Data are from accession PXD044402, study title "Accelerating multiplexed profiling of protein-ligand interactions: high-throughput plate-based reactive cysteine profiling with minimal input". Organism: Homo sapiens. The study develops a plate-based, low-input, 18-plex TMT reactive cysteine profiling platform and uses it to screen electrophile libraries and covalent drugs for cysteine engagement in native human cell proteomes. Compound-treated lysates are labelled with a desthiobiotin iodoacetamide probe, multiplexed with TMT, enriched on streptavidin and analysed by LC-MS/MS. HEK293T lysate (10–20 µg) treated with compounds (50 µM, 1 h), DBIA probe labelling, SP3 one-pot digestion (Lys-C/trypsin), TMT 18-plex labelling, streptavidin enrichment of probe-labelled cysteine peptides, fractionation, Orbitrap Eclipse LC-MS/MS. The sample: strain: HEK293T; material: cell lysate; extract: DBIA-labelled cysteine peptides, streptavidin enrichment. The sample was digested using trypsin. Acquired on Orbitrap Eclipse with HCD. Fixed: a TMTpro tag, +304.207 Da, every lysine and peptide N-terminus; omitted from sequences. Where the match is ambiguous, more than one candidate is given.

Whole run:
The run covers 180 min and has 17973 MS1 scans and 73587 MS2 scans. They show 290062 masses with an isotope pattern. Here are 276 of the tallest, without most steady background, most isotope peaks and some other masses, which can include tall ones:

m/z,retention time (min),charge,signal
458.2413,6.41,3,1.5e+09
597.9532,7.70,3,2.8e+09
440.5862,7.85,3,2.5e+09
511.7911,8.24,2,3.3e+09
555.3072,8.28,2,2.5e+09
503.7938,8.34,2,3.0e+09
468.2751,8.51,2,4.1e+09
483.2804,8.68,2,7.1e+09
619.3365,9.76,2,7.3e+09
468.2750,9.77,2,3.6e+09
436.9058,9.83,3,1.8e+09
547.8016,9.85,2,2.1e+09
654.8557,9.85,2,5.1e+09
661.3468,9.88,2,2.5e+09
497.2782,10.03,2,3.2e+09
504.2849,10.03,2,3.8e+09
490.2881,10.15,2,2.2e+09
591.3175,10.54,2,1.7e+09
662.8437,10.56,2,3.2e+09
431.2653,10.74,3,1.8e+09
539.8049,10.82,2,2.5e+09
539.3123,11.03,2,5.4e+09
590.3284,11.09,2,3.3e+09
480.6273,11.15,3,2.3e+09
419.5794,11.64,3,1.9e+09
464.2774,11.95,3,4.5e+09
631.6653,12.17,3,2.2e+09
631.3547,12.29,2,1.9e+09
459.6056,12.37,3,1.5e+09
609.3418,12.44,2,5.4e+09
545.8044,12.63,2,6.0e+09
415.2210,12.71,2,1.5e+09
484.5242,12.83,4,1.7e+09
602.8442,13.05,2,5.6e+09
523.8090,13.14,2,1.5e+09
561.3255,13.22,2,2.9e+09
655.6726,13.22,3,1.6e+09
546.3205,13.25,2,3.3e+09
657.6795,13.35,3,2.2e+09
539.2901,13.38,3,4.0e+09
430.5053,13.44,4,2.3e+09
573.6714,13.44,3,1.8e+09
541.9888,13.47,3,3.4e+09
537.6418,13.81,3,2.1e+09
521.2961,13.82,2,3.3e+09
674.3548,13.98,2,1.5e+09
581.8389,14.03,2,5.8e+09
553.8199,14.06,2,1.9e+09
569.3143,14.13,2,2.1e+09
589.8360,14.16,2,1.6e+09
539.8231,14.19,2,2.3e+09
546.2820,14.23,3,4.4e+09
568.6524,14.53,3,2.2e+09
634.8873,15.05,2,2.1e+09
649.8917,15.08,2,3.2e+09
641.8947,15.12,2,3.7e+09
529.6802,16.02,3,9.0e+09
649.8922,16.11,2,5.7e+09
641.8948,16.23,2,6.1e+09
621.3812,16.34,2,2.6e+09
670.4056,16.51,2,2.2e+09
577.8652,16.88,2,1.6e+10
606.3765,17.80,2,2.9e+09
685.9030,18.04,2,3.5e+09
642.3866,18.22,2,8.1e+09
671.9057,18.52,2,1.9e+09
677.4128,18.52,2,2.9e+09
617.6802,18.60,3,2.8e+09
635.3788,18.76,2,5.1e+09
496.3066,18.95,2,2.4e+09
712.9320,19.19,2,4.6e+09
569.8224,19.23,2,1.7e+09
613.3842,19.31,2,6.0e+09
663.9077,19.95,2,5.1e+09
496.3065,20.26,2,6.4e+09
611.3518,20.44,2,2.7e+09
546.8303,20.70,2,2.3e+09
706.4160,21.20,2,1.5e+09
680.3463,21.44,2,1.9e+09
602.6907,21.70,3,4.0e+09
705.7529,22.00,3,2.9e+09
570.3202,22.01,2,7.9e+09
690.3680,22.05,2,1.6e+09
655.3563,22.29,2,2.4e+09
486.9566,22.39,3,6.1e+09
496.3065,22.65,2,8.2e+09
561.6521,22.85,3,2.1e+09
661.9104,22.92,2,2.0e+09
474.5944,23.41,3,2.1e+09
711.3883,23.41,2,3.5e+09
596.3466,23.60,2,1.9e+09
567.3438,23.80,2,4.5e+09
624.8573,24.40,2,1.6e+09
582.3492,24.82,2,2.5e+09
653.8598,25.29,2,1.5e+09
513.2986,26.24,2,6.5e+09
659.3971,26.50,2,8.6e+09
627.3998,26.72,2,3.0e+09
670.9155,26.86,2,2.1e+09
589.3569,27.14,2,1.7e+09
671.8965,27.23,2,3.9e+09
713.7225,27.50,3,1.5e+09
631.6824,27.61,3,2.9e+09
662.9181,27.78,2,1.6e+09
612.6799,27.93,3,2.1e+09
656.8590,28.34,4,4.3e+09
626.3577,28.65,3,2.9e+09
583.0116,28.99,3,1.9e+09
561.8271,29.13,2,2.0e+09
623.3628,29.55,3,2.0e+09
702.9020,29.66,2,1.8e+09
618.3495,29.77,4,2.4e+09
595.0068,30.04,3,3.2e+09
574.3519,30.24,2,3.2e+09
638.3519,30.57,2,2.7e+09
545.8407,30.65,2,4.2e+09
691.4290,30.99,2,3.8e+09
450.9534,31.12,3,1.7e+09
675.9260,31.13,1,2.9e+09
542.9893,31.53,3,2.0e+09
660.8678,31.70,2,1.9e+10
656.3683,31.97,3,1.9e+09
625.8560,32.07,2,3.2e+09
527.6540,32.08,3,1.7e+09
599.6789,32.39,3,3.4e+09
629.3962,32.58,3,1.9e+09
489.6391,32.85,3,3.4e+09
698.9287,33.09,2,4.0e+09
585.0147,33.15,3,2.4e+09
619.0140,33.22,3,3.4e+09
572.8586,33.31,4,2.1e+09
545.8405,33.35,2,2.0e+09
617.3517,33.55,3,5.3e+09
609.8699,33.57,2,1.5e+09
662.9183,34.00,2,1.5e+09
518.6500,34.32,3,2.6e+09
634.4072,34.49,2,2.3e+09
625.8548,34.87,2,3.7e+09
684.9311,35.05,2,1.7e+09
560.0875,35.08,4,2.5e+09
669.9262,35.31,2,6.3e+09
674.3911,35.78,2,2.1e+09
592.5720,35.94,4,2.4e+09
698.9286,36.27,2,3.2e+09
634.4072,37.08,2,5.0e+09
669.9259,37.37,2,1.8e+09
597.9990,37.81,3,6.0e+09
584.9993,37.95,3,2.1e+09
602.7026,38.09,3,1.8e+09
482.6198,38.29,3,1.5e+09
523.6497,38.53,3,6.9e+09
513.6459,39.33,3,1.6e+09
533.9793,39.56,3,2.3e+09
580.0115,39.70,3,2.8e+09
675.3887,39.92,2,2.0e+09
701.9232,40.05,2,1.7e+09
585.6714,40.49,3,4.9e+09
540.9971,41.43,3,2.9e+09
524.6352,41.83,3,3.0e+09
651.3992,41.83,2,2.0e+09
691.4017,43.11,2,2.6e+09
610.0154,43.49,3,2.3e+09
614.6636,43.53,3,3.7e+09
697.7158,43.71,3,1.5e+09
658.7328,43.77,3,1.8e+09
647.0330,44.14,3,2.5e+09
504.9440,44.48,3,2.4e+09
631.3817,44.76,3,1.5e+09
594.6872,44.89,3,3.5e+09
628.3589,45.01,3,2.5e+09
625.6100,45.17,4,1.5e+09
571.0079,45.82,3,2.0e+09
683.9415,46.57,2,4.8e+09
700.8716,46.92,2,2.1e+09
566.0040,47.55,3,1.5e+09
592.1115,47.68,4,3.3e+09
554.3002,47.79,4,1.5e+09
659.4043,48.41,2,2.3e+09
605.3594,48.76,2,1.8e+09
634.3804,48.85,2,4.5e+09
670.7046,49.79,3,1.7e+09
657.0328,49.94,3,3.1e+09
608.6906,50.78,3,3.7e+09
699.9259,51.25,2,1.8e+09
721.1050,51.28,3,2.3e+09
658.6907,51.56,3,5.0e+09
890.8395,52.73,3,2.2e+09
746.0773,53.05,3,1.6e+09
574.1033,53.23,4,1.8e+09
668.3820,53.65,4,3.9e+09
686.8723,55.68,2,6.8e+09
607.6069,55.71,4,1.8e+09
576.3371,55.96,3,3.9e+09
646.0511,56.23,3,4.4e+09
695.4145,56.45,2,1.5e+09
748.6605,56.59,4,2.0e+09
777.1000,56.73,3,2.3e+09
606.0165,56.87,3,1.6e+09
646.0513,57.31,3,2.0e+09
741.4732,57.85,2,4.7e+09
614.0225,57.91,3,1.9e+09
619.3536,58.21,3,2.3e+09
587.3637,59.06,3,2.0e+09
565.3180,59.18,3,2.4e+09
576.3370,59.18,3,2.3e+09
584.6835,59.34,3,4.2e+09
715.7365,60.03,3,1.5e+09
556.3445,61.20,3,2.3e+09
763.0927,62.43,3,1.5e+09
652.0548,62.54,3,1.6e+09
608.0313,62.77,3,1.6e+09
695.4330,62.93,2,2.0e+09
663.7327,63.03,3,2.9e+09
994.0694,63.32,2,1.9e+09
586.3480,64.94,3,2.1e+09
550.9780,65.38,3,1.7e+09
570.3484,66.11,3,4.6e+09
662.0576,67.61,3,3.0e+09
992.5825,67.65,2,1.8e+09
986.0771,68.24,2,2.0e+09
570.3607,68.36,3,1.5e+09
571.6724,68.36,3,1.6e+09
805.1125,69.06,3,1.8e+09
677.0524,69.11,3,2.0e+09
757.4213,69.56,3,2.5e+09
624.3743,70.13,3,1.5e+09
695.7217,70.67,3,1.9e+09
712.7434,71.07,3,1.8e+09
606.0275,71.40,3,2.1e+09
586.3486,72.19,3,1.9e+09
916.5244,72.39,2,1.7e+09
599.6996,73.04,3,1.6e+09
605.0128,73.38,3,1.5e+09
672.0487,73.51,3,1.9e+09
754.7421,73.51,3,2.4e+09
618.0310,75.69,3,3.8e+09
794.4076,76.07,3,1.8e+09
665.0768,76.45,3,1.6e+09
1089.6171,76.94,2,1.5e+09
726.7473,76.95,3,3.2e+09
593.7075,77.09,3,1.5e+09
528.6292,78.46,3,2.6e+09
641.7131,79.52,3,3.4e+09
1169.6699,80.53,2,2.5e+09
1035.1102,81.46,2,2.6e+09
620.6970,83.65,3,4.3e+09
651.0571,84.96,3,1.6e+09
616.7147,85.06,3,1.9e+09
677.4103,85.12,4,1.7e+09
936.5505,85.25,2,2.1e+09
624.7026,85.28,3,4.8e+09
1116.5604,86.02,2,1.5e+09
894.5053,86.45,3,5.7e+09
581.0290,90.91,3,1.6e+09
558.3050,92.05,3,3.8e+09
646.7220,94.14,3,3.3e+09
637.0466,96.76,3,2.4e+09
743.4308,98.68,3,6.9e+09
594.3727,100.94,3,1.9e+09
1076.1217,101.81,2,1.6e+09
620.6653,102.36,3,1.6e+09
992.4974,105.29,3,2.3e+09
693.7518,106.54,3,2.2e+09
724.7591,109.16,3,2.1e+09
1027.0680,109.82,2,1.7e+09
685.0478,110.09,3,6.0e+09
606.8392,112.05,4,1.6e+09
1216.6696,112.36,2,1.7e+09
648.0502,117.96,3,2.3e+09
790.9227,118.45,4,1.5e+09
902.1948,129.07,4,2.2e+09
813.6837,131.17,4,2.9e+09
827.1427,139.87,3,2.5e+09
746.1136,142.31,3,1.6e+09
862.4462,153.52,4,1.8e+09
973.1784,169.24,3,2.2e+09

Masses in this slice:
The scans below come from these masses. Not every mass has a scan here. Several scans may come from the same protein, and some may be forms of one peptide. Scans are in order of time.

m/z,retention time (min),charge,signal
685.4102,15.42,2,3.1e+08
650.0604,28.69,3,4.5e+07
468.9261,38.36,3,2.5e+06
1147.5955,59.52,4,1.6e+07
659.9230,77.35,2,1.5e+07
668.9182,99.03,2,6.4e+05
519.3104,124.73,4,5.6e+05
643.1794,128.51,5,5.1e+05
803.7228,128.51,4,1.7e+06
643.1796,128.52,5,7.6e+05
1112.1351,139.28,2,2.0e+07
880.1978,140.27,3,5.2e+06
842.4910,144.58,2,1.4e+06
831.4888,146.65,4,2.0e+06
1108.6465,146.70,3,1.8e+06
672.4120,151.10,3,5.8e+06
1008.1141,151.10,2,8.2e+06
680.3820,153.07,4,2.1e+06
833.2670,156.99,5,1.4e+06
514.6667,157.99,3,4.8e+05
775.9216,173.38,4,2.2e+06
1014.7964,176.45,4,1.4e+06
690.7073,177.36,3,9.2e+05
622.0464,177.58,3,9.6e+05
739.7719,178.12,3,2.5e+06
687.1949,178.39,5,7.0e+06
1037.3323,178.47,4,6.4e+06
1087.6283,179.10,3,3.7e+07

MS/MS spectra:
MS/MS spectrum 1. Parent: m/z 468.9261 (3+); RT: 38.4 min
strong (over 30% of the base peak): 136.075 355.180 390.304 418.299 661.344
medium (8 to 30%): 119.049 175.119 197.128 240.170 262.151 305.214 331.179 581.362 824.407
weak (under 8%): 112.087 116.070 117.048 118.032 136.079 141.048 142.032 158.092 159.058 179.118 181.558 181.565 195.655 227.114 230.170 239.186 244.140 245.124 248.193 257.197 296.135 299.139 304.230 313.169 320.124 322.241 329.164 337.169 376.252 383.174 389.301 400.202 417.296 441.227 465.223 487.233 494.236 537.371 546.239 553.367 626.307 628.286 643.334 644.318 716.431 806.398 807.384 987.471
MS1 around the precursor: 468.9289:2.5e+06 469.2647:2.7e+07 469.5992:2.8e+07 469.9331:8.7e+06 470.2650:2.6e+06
Sequence: IYYGMNALR
How sure: high
Marked peaks: {"y1": 175.12, "y6": 661.34, "y6^2": 331.18, "y7": 824.41, "y8": 987.47, "y8^2": 494.24, "b1": 418.30, "b2": 581.36, "y1-NH3": 158.09, "y6-NH3": 644.32, "y7-NH3": 807.38, "a1": 390.30, "a2": 553.37, "a3": 716.43, "imm. R-NH3": 112.09, "imm. Y": 136.08, "intact tag": 305.21}

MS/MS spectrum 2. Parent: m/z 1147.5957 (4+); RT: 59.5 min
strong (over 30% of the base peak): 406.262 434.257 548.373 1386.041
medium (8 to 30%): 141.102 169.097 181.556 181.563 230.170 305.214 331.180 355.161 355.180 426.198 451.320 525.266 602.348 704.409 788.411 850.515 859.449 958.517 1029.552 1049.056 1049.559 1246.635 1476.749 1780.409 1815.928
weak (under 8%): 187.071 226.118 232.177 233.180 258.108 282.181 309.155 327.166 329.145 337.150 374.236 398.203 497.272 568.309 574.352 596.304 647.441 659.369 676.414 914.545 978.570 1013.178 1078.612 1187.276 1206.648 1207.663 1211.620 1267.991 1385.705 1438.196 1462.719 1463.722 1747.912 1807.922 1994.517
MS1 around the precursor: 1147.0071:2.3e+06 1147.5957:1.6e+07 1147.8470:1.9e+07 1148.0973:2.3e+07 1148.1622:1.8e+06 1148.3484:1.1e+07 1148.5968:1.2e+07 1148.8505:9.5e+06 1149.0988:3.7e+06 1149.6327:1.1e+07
Sequence: M(+15.99)AAAAAVEAAAPMGALWGLVHDFVVGQQEGPADQVAADVK isolated at M+1
How sure: low
Other candidates: TEADMEEYIWENSSSERNILETLLQM(+15.99)KAAEK - very low; MAAAAAVEAAAPM(+15.99)GALWGLVHDFVVGQQEGPADQVAADVK isolated at M+1 - very low
Marked peaks (best match): {"y1": 451.32, "y10^2": 659.37, "b13": 1476.75, "intact tag": 305.21}

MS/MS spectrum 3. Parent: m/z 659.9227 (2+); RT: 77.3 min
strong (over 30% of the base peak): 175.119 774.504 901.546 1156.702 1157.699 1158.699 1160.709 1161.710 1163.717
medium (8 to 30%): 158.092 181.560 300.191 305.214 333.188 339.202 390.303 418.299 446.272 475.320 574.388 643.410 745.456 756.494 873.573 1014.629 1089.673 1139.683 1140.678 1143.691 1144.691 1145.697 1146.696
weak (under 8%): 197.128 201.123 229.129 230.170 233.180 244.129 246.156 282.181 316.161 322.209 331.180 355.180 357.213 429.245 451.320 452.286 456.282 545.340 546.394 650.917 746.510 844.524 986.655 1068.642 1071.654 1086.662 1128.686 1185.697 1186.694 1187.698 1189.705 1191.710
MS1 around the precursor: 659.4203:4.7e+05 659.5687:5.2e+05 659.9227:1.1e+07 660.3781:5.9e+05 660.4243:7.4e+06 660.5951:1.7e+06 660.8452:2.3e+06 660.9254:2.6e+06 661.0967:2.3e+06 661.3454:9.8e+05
Sequence: LGVSLVLSAR
How sure: very high
Marked peaks: {"y1": 175.12, "y2": 246.16, "y3": 333.19, "y4": 446.27, "y5": 545.34, "y7": 745.46, "y8": 844.52, "y9": 901.55, "b1": 418.30, "b2": 475.32, "b3": 574.39, "b5": 774.50, "b6": 873.57, "b7": 986.66, "y1-NH3": 158.09, "y2-NH3": 229.13, "y3-NH3": 316.16, "y4-NH3": 429.25, "b4-H2O": 643.41, "b5-H2O": 756.49, "a1": 390.30, "a3": 546.39, "a5": 746.51, "precursor-H2O^2": 650.92, "internal-GVS": 244.13, "internal-VSL-H2O": 282.18, "internal-VSL": 300.19, "internal-GVSL": 357.21, "intact tag": 305.21}

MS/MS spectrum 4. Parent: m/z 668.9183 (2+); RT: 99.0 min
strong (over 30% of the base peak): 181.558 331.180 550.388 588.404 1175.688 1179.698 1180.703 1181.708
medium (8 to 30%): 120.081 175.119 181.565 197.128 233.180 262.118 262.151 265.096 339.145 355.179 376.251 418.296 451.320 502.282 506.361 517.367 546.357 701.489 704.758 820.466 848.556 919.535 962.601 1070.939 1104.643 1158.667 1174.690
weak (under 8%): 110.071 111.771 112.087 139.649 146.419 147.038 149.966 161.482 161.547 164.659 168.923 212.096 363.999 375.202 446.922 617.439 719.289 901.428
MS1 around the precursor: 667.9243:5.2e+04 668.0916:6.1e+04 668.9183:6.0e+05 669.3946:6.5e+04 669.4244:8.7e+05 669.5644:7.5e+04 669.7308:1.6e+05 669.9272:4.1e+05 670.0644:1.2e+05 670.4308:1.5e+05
Sequence: LVAIFNLSR
How sure: very high
Marked peaks: {"y1": 175.12, "y2": 262.15, "y7": 820.47, "y8": 919.54, "b1": 418.30, "b2": 517.37, "b3": 588.40, "b4": 701.49, "b5": 848.56, "b6": 962.60, "internal-IFN": 375.20, "imm. R-NH3": 112.09, "imm. F": 120.08}

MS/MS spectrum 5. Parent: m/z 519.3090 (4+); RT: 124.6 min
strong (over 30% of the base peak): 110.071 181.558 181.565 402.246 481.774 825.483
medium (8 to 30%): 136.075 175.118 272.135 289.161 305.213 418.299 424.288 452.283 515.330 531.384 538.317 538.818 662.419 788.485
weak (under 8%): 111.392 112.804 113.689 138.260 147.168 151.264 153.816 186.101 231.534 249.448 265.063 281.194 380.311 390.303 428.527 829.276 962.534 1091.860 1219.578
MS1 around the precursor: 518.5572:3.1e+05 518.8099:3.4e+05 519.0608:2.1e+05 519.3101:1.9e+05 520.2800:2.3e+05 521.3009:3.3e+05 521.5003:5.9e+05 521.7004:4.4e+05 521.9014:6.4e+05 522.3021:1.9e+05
Sequence: FPIYHLLLSGNLLNR
How sure: very high
Marked peaks: {"y1": 175.12, "y2": 289.16, "y3": 402.25, "y4": 515.33, "b1": 452.28, "b3": 662.42, "b4": 825.48, "b5": 962.53, "b5^2": 481.77, "b6^2": 538.32, "y2-NH3": 272.14, "a1": 424.29, "imm. H": 110.07, "imm. Y": 136.08, "intact tag": 305.21, "b6^2 iso1": 538.82}

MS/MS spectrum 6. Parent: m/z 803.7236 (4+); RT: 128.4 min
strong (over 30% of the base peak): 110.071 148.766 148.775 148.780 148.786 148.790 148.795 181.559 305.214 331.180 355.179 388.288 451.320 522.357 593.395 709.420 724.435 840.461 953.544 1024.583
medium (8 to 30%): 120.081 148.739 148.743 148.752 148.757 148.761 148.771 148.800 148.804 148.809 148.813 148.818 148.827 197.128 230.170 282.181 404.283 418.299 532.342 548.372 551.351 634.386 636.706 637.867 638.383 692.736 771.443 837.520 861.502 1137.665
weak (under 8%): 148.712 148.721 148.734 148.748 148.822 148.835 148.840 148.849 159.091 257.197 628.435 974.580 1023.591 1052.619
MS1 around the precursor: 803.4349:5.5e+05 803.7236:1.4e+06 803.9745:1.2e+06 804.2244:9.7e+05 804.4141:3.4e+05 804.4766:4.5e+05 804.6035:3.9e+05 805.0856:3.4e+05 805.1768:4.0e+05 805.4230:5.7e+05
Sequence: VFSAMLAIHSNKPALWIMAAK
How sure: very high
Marked peaks: {"y1": 451.32, "y2": 522.36, "y3": 593.40, "y4": 724.44, "y5": 837.52, "y6": 1023.59, "b1": 404.28, "b2": 551.35, "b3": 638.38, "b4": 709.42, "b5": 840.46, "b6": 953.54, "b7": 1024.58, "b8": 1137.67, "b9^2": 637.87, "b12^3": 636.71, "b14^3": 692.74, "internal-PAL": 282.18, "internal-SNK": 634.39, "internal-HSNK": 771.44, "imm. H": 110.07, "imm. F": 120.08, "imm. W": 159.09, "intact tag": 305.21}

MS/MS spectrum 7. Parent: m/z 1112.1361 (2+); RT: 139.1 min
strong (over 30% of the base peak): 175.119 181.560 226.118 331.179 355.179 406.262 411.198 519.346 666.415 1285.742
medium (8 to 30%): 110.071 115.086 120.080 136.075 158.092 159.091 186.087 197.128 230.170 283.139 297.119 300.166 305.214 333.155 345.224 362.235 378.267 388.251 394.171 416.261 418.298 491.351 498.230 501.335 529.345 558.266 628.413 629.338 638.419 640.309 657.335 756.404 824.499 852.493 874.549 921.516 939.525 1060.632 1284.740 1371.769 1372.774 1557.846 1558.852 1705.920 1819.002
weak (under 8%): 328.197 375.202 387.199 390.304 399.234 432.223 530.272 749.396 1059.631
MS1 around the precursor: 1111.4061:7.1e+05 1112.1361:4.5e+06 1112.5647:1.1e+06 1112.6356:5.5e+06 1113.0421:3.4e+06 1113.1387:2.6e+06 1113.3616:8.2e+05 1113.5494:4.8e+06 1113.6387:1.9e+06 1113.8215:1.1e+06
Sequence: TIFWSPQGQFVVLAGLR
How sure: very high
Marked peaks: {"y1": 175.12, "y3": 345.22, "y4": 416.26, "y5": 529.35, "y6": 628.41, "y8": 874.55, "y10": 1059.63, "y12": 1284.74, "y13": 1371.77, "y14": 1557.85, "b1": 406.26, "b2": 519.35, "b3": 666.42, "b4": 852.49, "b5": 939.53, "y1-NH3": 158.09, "y3-NH3": 328.20, "y4-NH3": 399.23, "b2-H2O": 501.34, "b5-H2O": 921.52, "a1": 378.27, "a2": 491.35, "a3": 638.42, "a4": 824.50, "internal-QG": 186.09, "internal-PQ": 226.12, "internal-PQG": 283.14, "internal-GQF": 333.16, "internal-QFV": 375.20, "internal-PQGQ": 411.20, "internal-GQFV": 432.22, "internal-PQGQF": 558.27, "internal-PQGQFV": 657.34, "imm. F": 120.08, "imm. W": 159.09, "intact tag": 305.21, "y10 iso1": 1060.63, "y13 iso1": 1372.77}

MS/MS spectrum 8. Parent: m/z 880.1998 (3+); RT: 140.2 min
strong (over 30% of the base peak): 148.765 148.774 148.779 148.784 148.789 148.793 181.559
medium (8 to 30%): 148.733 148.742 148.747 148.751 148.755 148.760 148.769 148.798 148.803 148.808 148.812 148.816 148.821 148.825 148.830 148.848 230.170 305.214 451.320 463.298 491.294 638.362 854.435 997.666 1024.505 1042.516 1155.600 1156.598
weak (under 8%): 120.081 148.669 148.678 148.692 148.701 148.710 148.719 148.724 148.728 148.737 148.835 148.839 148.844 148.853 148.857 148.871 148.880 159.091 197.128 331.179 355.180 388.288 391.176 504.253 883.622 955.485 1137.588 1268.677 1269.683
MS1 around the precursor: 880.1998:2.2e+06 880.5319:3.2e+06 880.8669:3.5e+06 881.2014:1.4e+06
Sequence: WFTDTSIILFLNKK
How sure: very high
Marked peaks: {"y1": 451.32, "y2": 883.62, "y3": 997.67, "b1": 491.29, "b2": 638.36, "b4": 854.44, "b5": 955.49, "b6": 1042.52, "b7": 1155.60, "b8": 1268.68, "b6-H2O": 1024.51, "b7-H2O": 1137.59, "a1": 463.30, "imm. F": 120.08, "imm. W": 159.09, "intact tag": 305.21, "b7 iso1": 1156.60, "b8 iso1": 1269.68}

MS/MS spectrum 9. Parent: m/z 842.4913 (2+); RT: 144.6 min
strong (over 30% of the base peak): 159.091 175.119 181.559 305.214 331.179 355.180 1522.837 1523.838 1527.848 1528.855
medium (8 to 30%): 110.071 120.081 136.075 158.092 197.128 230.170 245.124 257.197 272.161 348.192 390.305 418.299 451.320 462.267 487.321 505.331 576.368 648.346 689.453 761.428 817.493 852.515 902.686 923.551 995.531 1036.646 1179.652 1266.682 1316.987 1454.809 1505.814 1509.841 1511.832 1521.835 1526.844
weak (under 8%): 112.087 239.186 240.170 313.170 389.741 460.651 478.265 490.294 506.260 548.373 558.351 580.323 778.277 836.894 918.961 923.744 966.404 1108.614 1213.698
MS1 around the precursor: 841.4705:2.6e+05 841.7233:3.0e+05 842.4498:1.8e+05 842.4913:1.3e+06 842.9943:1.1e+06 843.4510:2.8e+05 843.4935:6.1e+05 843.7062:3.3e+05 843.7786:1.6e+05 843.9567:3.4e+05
Sequence: LSALYALWSLSR
How sure: very high
Marked peaks: {"y1": 175.12, "y4": 462.27, "y5": 648.35, "y6": 761.43, "y8": 995.53, "y9": 1108.61, "y10": 1179.65, "y11": 1266.68, "b1": 418.30, "b2": 505.33, "b3": 576.37, "b4": 689.45, "b5": 852.52, "b6": 923.55, "y1-NH3": 158.09, "y2-NH3": 245.12, "b2-H2O": 487.32, "a1": 390.31, "a3": 548.37, "internal-SAL": 272.16, "internal-ALY": 348.19, "imm. R-NH3": 112.09, "imm. Y": 136.08, "imm. W": 159.09, "intact tag": 305.21}

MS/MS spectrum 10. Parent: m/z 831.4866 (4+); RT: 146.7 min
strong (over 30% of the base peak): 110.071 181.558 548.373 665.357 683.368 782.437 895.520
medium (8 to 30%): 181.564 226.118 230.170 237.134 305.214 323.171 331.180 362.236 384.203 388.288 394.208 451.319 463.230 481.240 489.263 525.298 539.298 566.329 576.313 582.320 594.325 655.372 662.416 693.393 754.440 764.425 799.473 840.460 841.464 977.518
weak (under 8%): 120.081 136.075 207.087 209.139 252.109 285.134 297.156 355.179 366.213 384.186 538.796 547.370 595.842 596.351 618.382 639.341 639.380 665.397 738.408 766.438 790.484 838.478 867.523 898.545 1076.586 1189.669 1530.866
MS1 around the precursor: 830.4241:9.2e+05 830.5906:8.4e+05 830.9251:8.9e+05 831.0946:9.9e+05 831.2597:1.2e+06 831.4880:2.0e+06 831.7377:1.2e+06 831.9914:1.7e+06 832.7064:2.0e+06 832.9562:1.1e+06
Sequence: GYGTVIPPQASLVFHVLLIDVHNPK
How sure: high
Marked peaks: {"y1": 451.32, "y2": 548.37, "y3": 662.42, "y4": 799.47, "y5": 898.55, "b1": 362.24, "b2": 525.30, "b3": 582.32, "b4": 683.37, "b5": 782.44, "b6": 895.52, "b4-H2O": 665.36, "b5-H2O": 764.43, "a4": 655.37, "a5": 754.44, "a6": 867.52, "internal-HV-CO": 209.14, "internal-PQ": 226.12, "internal-HV": 237.13, "internal-HN": 252.11, "internal-FH": 285.13, "internal-PQA": 297.16, "internal-PPQ": 323.17, "internal-PQAS": 384.19, "internal-VFH": 384.20, "internal-PPQA": 394.21, "internal-PPQAS": 481.24, "internal-PPQASL": 594.33, "imm. H": 110.07, "imm. F": 120.08, "imm. Y": 136.08, "intact tag": 305.21}

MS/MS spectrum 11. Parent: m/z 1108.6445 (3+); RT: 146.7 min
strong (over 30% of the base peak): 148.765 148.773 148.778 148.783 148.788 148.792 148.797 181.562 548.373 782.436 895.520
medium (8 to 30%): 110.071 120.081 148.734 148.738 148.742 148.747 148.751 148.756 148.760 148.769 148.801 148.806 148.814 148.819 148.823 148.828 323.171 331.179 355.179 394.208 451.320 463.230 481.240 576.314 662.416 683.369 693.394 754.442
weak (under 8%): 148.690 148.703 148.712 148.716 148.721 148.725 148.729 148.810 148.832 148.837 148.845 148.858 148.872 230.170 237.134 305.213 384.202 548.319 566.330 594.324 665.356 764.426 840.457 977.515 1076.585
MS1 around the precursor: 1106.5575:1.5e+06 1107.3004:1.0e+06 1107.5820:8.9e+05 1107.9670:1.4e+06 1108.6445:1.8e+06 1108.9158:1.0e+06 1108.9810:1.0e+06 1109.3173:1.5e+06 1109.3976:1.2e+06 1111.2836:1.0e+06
Sequence: GYGTVIPPQASLVFHVLLIDVHNPK isolated at M+1
How sure: high
Marked peaks: {"y1": 451.32, "y2": 548.37, "y3": 662.42, "b4": 683.37, "b5": 782.44, "b6": 895.52, "b4-H2O": 665.36, "b5-H2O": 764.43, "a5": 754.44, "internal-PPQ": 323.17, "internal-VFH": 384.20, "internal-PPQA": 394.21, "internal-PPQAS": 481.24, "internal-PPQASL": 594.32, "imm. H": 110.07, "imm. F": 120.08, "intact tag": 305.21}

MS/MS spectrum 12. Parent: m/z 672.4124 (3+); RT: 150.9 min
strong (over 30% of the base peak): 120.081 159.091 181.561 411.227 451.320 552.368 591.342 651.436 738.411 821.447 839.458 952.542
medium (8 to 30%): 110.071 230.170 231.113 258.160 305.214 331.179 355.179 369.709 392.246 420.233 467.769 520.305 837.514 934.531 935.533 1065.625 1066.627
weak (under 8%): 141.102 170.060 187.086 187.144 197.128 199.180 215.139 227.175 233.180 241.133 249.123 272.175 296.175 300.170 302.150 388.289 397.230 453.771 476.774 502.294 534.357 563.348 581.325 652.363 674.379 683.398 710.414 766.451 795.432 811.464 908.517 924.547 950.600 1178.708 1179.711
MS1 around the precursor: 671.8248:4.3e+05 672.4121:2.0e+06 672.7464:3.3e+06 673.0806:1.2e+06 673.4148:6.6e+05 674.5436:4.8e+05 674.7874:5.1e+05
Sequence: SQAFTLLLWVTK
How sure: very high
Marked peaks: {"y1": 451.32, "y2": 552.37, "y3": 651.44, "y4": 837.51, "y5": 950.60, "b1": 392.25, "b2": 520.31, "b3": 591.34, "b4": 738.41, "b5": 839.46, "b6": 952.54, "b7": 1065.63, "b8": 1178.71, "y2-H2O": 534.36, "b2-H2O": 502.29, "b5-H2O": 821.45, "b6-H2O": 934.53, "a3": 563.35, "a4": 710.41, "a5": 811.46, "a6": 924.55, "internal-TL-CO": 187.14, "internal-TL-H2O": 197.13, "internal-LL-CO": 199.18, "internal-TL": 215.14, "internal-LL": 227.18, "internal-FT-H2O": 231.11, "internal-FT": 249.12, "internal-LW-CO": 272.18, "internal-LW": 300.17, "imm. F": 120.08, "imm. W": 159.09, "intact tag": 305.21, "b6-H2O iso1": 935.53, "b7 iso1": 1066.63, "b8 iso1": 1179.71}

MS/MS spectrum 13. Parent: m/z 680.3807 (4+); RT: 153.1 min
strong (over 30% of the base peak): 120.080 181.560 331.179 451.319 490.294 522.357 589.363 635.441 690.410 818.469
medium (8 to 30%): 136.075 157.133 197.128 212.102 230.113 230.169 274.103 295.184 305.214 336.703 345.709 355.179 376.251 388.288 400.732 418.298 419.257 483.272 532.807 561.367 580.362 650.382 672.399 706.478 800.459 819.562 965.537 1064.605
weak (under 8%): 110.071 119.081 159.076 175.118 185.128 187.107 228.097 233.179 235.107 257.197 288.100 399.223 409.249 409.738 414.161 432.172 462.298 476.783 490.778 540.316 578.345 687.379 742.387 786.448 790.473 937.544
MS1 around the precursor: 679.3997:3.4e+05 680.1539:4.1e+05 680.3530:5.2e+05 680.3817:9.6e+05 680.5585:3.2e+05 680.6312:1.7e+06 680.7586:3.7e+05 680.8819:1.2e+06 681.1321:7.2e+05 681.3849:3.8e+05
Sequence: NAVTQFVSSMSASADVLALAK
How sure: very high
Marked peaks: {"y1": 451.32, "y2": 522.36, "y3": 635.44, "y4": 706.48, "y5": 819.56, "b1": 419.26, "b2": 490.29, "b3": 589.36, "b4": 690.41, "b5": 818.47, "b6": 965.54, "b7": 1064.61, "b4-H2O": 672.40, "b5-H2O": 800.46, "a2": 462.30, "a3": 561.37, "a5": 790.47, "a6": 937.54, "internal-LA-CO": 157.13, "internal-SA": 159.08, "internal-LA": 185.13, "internal-VS": 187.11, "internal-TQ-H2O": 212.10, "internal-TQ": 230.11, "internal-SAD": 274.10, "internal-ADVL": 399.22, "imm. F": 120.08, "intact tag": 305.21}

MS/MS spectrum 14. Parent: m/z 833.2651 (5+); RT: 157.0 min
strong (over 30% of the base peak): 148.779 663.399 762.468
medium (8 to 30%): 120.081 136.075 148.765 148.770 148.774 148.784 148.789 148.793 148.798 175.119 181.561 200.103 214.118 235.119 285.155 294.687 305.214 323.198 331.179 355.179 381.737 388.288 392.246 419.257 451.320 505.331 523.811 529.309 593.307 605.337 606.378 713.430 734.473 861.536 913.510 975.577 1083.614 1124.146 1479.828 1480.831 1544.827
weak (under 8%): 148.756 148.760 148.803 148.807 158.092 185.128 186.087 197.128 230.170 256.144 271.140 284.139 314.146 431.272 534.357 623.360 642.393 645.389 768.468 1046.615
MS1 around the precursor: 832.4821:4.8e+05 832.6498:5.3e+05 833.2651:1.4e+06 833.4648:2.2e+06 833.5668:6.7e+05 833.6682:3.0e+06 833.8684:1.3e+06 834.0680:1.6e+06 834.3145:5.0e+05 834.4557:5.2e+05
Sequence: SLTGVVNAQALTSAFSPHTKPWIGLAEALGTLM(+15.99)R
How sure: high
Marked peaks: {"y1": 175.12, "y5": 593.31, "b1": 392.25, "b2": 505.33, "b3": 606.38, "b4": 663.40, "b5": 762.47, "b6": 861.54, "b7": 975.58, "b8": 1046.62, "y1-NH3": 158.09, "y5-CH4SO": 529.31, "y6-CH4SO": 642.39, "y7-CH4SO": 713.43, "y9-CH4SO": 913.51, "y11-CH4SO": 1083.61, "y14-CH4SO": 1479.83, "b4-H2O": 645.39, "a5": 734.47, "internal-AQA": 271.14, "internal-VNA": 285.16, "internal-NAQ": 314.15, "internal-PHTK": 768.47, "imm. F": 120.08, "intact tag": 305.21, "y14-CH4SO iso1": 1480.83}

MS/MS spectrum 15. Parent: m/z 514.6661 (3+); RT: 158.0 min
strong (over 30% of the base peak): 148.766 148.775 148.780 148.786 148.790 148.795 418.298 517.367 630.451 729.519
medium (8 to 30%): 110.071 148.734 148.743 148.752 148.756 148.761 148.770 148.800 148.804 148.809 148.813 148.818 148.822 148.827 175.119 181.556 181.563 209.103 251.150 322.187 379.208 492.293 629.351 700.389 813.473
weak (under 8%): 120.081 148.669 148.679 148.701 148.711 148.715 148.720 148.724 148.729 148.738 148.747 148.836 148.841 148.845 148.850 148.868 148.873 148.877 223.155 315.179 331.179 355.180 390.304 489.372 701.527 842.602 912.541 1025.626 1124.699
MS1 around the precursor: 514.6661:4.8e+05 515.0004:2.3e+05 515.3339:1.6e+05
Sequence: LVLVLAHLFGR
How sure: very high
Marked peaks: {"y1": 175.12, "y3": 379.21, "y4": 492.29, "y5": 629.35, "y5^2": 315.18, "y6": 700.39, "y7": 813.47, "y8": 912.54, "y9": 1025.63, "y10": 1124.70, "b1": 418.30, "b2": 517.37, "b3": 630.45, "b4": 729.52, "b5": 842.60, "a1": 390.30, "a2": 489.37, "a4": 701.53, "internal-LAH": 322.19, "imm. H": 110.07, "imm. F": 120.08}

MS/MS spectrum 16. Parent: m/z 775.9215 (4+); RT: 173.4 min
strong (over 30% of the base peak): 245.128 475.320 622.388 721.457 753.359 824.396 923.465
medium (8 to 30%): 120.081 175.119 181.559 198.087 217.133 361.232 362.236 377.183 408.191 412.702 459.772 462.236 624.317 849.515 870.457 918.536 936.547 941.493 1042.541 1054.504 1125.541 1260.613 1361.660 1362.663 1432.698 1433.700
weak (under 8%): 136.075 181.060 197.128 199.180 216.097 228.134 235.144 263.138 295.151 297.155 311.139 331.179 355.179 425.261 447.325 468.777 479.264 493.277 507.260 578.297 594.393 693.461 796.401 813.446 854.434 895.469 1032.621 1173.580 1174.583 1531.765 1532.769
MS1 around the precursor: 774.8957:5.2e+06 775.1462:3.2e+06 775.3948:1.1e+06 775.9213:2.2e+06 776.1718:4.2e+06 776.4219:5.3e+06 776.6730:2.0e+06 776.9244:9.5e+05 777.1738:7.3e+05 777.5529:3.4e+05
Sequence: GIFVQSLIPFYVATSMTAPSNFLHR
How sure: very high
Marked peaks: {"y1": 175.12, "y3": 425.26, "y7": 870.46, "y8": 941.49, "y9": 1042.54, "y10": 1173.58, "y11": 1260.61, "y12": 1361.66, "y13": 1432.70, "y14": 1531.77, "b1": 362.24, "b2": 475.32, "b3": 622.39, "b4": 721.46, "b5": 849.52, "b6": 936.55, "y2-NH3": 295.15, "b6-H2O": 918.54, "a2": 447.33, "a3": 594.39, "a4": 693.46, "internal-PFY": 408.19, "internal-FVQS": 462.24, "internal-PFYV": 507.26, "internal-PFYVA": 578.30, "imm. F": 120.08, "imm. Y": 136.08, "y10 iso1": 1174.58, "y12 iso1": 1362.66, "y13 iso1": 1433.70, "y14 iso1": 1532.77}

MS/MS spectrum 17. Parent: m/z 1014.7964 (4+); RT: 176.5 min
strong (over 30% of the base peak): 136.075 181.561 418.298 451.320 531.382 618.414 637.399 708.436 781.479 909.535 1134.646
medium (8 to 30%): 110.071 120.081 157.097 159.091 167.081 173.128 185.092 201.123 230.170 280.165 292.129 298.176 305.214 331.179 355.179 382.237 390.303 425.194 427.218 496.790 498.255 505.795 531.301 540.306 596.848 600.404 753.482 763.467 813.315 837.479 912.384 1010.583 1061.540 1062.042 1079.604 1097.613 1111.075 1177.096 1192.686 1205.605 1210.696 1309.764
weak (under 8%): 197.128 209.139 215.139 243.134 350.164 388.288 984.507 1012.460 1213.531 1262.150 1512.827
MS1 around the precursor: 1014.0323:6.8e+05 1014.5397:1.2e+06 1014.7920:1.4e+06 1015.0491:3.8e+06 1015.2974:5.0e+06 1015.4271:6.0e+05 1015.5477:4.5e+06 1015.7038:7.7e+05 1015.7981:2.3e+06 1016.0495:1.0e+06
Sequence: LLSYQTSLVSDGETWHVMGISSLLPSLEAWK
How sure: very high
Marked peaks: {"y1": 451.32, "y2": 637.40, "y3": 708.44, "y4": 837.48, "y7": 1134.65, "b1": 418.30, "b2": 531.38, "b3": 618.41, "b4": 781.48, "b5": 909.54, "b6": 1010.58, "b7": 1097.61, "b8": 1210.70, "b9": 1309.76, "b16^2": 1061.54, "b17^2": 1111.08, "b3-H2O": 600.40, "b4-H2O": 763.47, "b7-H2O": 1079.60, "b8-H2O": 1192.69, "a1": 390.30, "a4": 753.48, "internal-PS-CO": 157.10, "internal-PS-H2O": 167.08, "internal-LS-CO": 173.13, "internal-PS": 185.09, "internal-LS": 201.12, "internal-LE-CO": 215.14, "internal-LE": 243.13, "internal-LPS-H2O": 280.17, "internal-YQ": 292.13, "internal-LPS": 298.18, "internal-TWH": 425.19, "internal-PSLE": 427.22, "internal-PSLEA": 498.26, "imm. H": 110.07, "imm. Y": 136.08, "imm. W": 159.09, "intact tag": 305.21, "b16^2 iso1": 1062.04}

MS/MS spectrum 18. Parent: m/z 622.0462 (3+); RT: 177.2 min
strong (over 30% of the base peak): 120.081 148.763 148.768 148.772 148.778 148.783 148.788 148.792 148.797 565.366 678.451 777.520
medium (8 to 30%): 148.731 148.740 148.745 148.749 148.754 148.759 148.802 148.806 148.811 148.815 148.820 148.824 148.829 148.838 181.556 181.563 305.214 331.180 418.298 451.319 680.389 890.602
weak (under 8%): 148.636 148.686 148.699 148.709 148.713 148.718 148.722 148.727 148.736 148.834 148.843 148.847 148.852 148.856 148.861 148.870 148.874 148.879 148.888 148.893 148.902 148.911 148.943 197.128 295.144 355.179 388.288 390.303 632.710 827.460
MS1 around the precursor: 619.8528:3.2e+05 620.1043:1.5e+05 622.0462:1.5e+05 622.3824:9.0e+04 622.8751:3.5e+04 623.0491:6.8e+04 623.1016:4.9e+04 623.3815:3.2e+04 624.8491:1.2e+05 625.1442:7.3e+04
Sequence: LFLVLFFDNK
How sure: very high
Marked peaks: {"y1": 451.32, "y3": 680.39, "y4": 827.46, "b1": 418.30, "b2": 565.37, "b3": 678.45, "b4": 777.52, "b5": 890.60, "a1": 390.30, "imm. F": 120.08, "intact tag": 305.21}

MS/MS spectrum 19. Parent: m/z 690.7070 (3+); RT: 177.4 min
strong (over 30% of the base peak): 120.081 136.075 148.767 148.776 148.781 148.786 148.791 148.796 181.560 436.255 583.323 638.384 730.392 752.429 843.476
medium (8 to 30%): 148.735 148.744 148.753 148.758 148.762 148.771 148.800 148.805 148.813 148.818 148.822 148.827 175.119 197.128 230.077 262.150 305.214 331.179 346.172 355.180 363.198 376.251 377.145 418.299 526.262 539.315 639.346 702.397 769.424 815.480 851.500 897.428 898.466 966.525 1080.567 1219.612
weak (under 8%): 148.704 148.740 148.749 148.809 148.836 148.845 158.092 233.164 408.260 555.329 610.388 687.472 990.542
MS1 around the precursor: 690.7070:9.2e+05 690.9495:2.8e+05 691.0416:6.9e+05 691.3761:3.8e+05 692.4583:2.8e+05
Sequence: MFFLFNDVLLYTSR
How sure: very high
Marked peaks: {"y1": 175.12, "y2": 262.15, "y3": 363.20, "y4": 526.26, "y5": 639.35, "y6": 752.43, "y7": 851.50, "y8": 966.53, "y9": 1080.57, "b1": 436.26, "b2": 583.32, "b3": 730.39, "b4": 843.48, "b5": 990.54, "b7": 1219.61, "y1-NH3": 158.09, "y3-NH3": 346.17, "a1": 408.26, "a2": 555.33, "a3": 702.40, "a4": 815.48, "internal-ND": 230.08, "internal-FND": 377.15, "imm. F": 120.08, "imm. Y": 136.08, "intact tag": 305.21}

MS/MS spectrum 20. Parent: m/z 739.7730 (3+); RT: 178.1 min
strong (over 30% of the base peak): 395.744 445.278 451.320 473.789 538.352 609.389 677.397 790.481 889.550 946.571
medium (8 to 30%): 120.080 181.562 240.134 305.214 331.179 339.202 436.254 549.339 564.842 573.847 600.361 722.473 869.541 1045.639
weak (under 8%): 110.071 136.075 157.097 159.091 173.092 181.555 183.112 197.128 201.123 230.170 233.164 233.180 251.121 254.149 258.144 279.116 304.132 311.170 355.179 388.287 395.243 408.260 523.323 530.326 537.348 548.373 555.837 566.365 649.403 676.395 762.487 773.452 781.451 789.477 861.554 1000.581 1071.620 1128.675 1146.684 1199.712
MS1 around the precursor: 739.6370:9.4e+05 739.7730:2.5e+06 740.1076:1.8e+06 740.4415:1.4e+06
Sequence: MLQLVGVTAMFIASK
How sure: very high
Marked peaks: {"y1": 451.32, "y2": 538.35, "y3": 609.39, "y4": 722.47, "y5": 869.54, "y6": 1000.58, "y7": 1071.62, "b1": 436.25, "b2": 549.34, "b3": 677.40, "b4": 790.48, "b5": 889.55, "b6": 946.57, "b7": 1045.64, "b8": 1146.68, "b4-NH3": 773.45, "b8-H2O": 1128.68, "b9-H2O": 1199.71, "a1": 408.26, "a3": 649.40, "a4": 762.49, "a5": 861.55, "internal-VG": 157.10, "internal-TA": 173.09, "internal-VT-H2O": 183.11, "internal-VT": 201.12, "internal-GVT-H2O": 240.13, "internal-MF-CO": 251.12, "internal-GVT": 258.14, "internal-MF": 279.12, "internal-TAM": 304.13, "imm. F": 120.08, "intact tag": 305.21}

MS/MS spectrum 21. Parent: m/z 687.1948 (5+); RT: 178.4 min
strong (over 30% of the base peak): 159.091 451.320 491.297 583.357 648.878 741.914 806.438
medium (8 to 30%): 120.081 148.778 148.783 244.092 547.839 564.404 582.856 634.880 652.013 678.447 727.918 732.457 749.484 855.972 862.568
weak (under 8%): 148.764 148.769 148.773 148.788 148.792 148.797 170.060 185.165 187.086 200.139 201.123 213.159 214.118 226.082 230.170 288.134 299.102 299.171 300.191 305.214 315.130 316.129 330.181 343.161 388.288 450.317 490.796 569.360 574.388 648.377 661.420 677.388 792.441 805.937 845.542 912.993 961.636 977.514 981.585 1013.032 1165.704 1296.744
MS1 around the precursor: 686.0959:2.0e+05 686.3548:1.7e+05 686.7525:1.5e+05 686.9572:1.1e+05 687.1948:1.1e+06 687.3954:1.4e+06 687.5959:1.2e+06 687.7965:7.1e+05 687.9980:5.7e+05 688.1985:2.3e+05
Sequence: KEDIAMWEVNEAFSLVVLANIK
How sure: very high
Marked peaks: {"y1": 451.32, "y2": 564.40, "y3": 678.45, "y4": 749.48, "y5": 862.57, "y6": 961.64, "b3": 981.59, "b3^2": 491.30, "b4^2": 547.84, "b5": 1165.70, "b5^2": 583.36, "b6": 1296.74, "b6^2": 648.88, "b7^2": 741.91, "b8^2": 806.44, "b9^2": 855.97, "b10^2": 912.99, "b11^2": 977.51, "b12^2": 1013.03, "y3-NH3": 661.42, "y4-NH3": 732.46, "y5-NH3": 845.54, "internal-LV-CO": 185.17, "internal-SL": 201.12, "internal-LV": 213.16, "internal-VN": 214.12, "internal-NE-H2O": 226.08, "internal-NE": 244.09, "internal-WE-CO": 288.13, "internal-LAN": 299.17, "internal-SLV": 300.19, "internal-NEA": 315.13, "internal-WE": 316.13, "internal-EVN": 343.16, "imm. F": 120.08, "imm. W": 159.09, "intact tag": 305.21}

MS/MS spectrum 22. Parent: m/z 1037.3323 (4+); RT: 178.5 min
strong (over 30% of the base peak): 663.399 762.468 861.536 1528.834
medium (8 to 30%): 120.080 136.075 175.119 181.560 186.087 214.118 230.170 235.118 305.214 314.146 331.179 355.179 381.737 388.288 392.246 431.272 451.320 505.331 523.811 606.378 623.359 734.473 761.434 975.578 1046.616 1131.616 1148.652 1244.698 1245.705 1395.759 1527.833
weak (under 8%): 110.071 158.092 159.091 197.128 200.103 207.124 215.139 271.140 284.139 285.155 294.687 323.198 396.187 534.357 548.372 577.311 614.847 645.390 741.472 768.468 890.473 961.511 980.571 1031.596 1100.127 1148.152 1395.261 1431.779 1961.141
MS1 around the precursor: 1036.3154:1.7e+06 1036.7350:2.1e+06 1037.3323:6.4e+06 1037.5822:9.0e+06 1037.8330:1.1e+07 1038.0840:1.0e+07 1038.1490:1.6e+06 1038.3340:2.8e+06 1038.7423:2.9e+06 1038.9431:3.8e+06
Relative to scan 14, this peptide measures about 15.99 Da lighter. Shared peaks include scan 14's b2, b3, b4, b5, b6, b7, b8 and y1. Moved by the same mass: that scan's y5 to 577.31.
Sequence: SLTGVVNAQALTSAFSPHTKPWIGLAEALGTLMR
How sure: very high
Marked peaks: {"y1": 175.12, "y5": 577.31, "y7": 761.43, "y8": 890.47, "y9": 961.51, "y11": 1131.62, "y12": 1244.70, "y14": 1527.83, "y15^2": 980.57, "y18^2": 1148.15, "b1": 392.25, "b2": 505.33, "b3": 606.38, "b4": 663.40, "b5": 762.47, "b6": 861.54, "b7": 975.58, "b8": 1046.62, "b10": 1245.71, "y1-NH3": 158.09, "b4-H2O": 645.39, "a5": 734.47, "internal-NA": 186.09, "internal-LT-H2O": 197.13, "internal-AQ": 200.10, "internal-PH-CO": 207.12, "internal-VN": 214.12, "internal-LT": 215.14, "internal-PH": 235.12, "internal-AQA": 271.14, "internal-PW": 284.14, "internal-VNA": 285.16, "internal-NAQ": 314.15, "internal-TK": 534.36, "internal-PHTK": 768.47, "imm. H": 110.07, "imm. F": 120.08, "imm. W": 159.09, "intact tag": 305.21, "y14 iso1": 1528.83}

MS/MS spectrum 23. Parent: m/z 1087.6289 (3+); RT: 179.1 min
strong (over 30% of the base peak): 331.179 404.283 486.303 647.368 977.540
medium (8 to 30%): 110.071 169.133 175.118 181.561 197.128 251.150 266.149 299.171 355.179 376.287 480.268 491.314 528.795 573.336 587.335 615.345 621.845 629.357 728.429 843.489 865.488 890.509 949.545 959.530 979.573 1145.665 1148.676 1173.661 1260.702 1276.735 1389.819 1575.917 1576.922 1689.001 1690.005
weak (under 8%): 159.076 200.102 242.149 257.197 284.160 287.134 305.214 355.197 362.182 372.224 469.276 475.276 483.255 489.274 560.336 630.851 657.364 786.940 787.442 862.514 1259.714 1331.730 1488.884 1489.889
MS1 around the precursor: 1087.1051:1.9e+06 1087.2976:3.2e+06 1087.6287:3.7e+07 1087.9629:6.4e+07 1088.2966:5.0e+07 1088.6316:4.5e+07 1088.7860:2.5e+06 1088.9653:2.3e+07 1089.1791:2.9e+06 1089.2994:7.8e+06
Sequence: GIPGDASGPLSGKNLSEVVNSIVWVR isolated at M+1
How sure: low
Other candidates: VFPEHIGEDVLRPAMLAKFRVAR isolated at M+1 - very low
Marked peaks (best match): {"y1": 175.12, "b8": 959.53, "intact tag": 305.21}

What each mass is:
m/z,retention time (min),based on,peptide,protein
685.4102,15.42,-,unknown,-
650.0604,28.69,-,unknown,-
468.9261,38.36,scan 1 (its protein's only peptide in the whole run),IYYGMNALR,TTF1 (rests on one peptide)
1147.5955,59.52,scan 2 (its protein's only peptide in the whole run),M(+15.99)AAAAAVEAAAPMGALWGLVHDFVVGQQEGPADQVAADVK isolated at M+1 (only a guess),"MMS19, if the peptide is right (rests on one peptide)"
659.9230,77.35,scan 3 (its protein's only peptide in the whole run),LGVSLVLSAR,DHRS7 (rests on one peptide)
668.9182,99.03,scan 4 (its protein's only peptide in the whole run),LVAIFNLSR,DYNC2H1 (rests on one peptide)
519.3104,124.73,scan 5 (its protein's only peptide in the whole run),FPIYHLLLSGNLLNR,SLITRK5 (rests on one peptide)
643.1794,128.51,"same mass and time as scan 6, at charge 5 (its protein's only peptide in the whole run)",VFSAMLAIHSNKPALWIMAAK,UTP6 (rests on one peptide)
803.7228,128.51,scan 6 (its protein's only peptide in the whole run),VFSAMLAIHSNKPALWIMAAK,UTP6 (rests on one peptide)
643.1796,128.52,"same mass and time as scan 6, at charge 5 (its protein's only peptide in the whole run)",VFSAMLAIHSNKPALWIMAAK,UTP6 (rests on one peptide)
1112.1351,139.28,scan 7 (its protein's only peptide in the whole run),TIFWSPQGQFVVLAGLR,EIF3B (rests on one peptide)
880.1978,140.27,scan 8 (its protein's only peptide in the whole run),WFTDTSIILFLNKK,GNAI1 (or a close relative) (rests on one peptide)
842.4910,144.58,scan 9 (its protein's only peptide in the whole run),LSALYALWSLSR,ACOX3 (rests on one peptide)
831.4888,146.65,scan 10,GYGTVIPPQASLVFHVLLIDVHNPK,FKBP10
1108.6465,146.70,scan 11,GYGTVIPPQASLVFHVLLIDVHNPK isolated at M+1,FKBP10
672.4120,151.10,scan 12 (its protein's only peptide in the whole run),SQAFTLLLWVTK,MMS19 (rests on one peptide)
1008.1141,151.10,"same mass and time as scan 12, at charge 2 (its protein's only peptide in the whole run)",SQAFTLLLWVTK,MMS19 (rests on one peptide)
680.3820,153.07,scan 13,NAVTQFVSSMSASADVLALAK,UQCRFS1P1 (or a close relative)
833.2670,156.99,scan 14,SLTGVVNAQALTSAFSPHTKPWIGLAEALGTLM(+15.99)R,PHGDH
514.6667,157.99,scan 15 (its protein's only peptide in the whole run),LVLVLAHLFGR,DDX60 (rests on one peptide)
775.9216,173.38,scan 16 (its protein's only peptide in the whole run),GIFVQSLIPFYVATSMTAPSNFLHR,HSDL1 (rests on one peptide)
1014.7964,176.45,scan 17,LLSYQTSLVSDGETWHVMGISSLLPSLEAWK,PHGDH
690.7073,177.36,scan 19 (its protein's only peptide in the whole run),MFFLFNDVLLYTSR,FARP1 (rests on one peptide)
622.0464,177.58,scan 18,LFLVLFFDNK,BRPF3 (or a close relative)
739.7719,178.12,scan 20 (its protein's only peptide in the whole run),MLQLVGVTAMFIASK,CCNB1 (rests on one peptide)
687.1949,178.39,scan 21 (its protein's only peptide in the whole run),KEDIAMWEVNEAFSLVVLANIK,ACAT1 (rests on one peptide)
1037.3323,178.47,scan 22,SLTGVVNAQALTSAFSPHTKPWIGLAEALGTLMR,PHGDH
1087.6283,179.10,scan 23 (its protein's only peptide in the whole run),GIPGDASGPLSGKNLSEVVNSIVWVR isolated at M+1 (uncertain),"DYNC2H1, if the peptide is right (rests on one peptide)"

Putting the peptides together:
- Scans 14, 17 and 22: 2 peptides of D-3-phosphoglycerate dehydrogenase (PHGDH, O43175). These scans cover residues 311-344 and 492-522 of its 533 residues.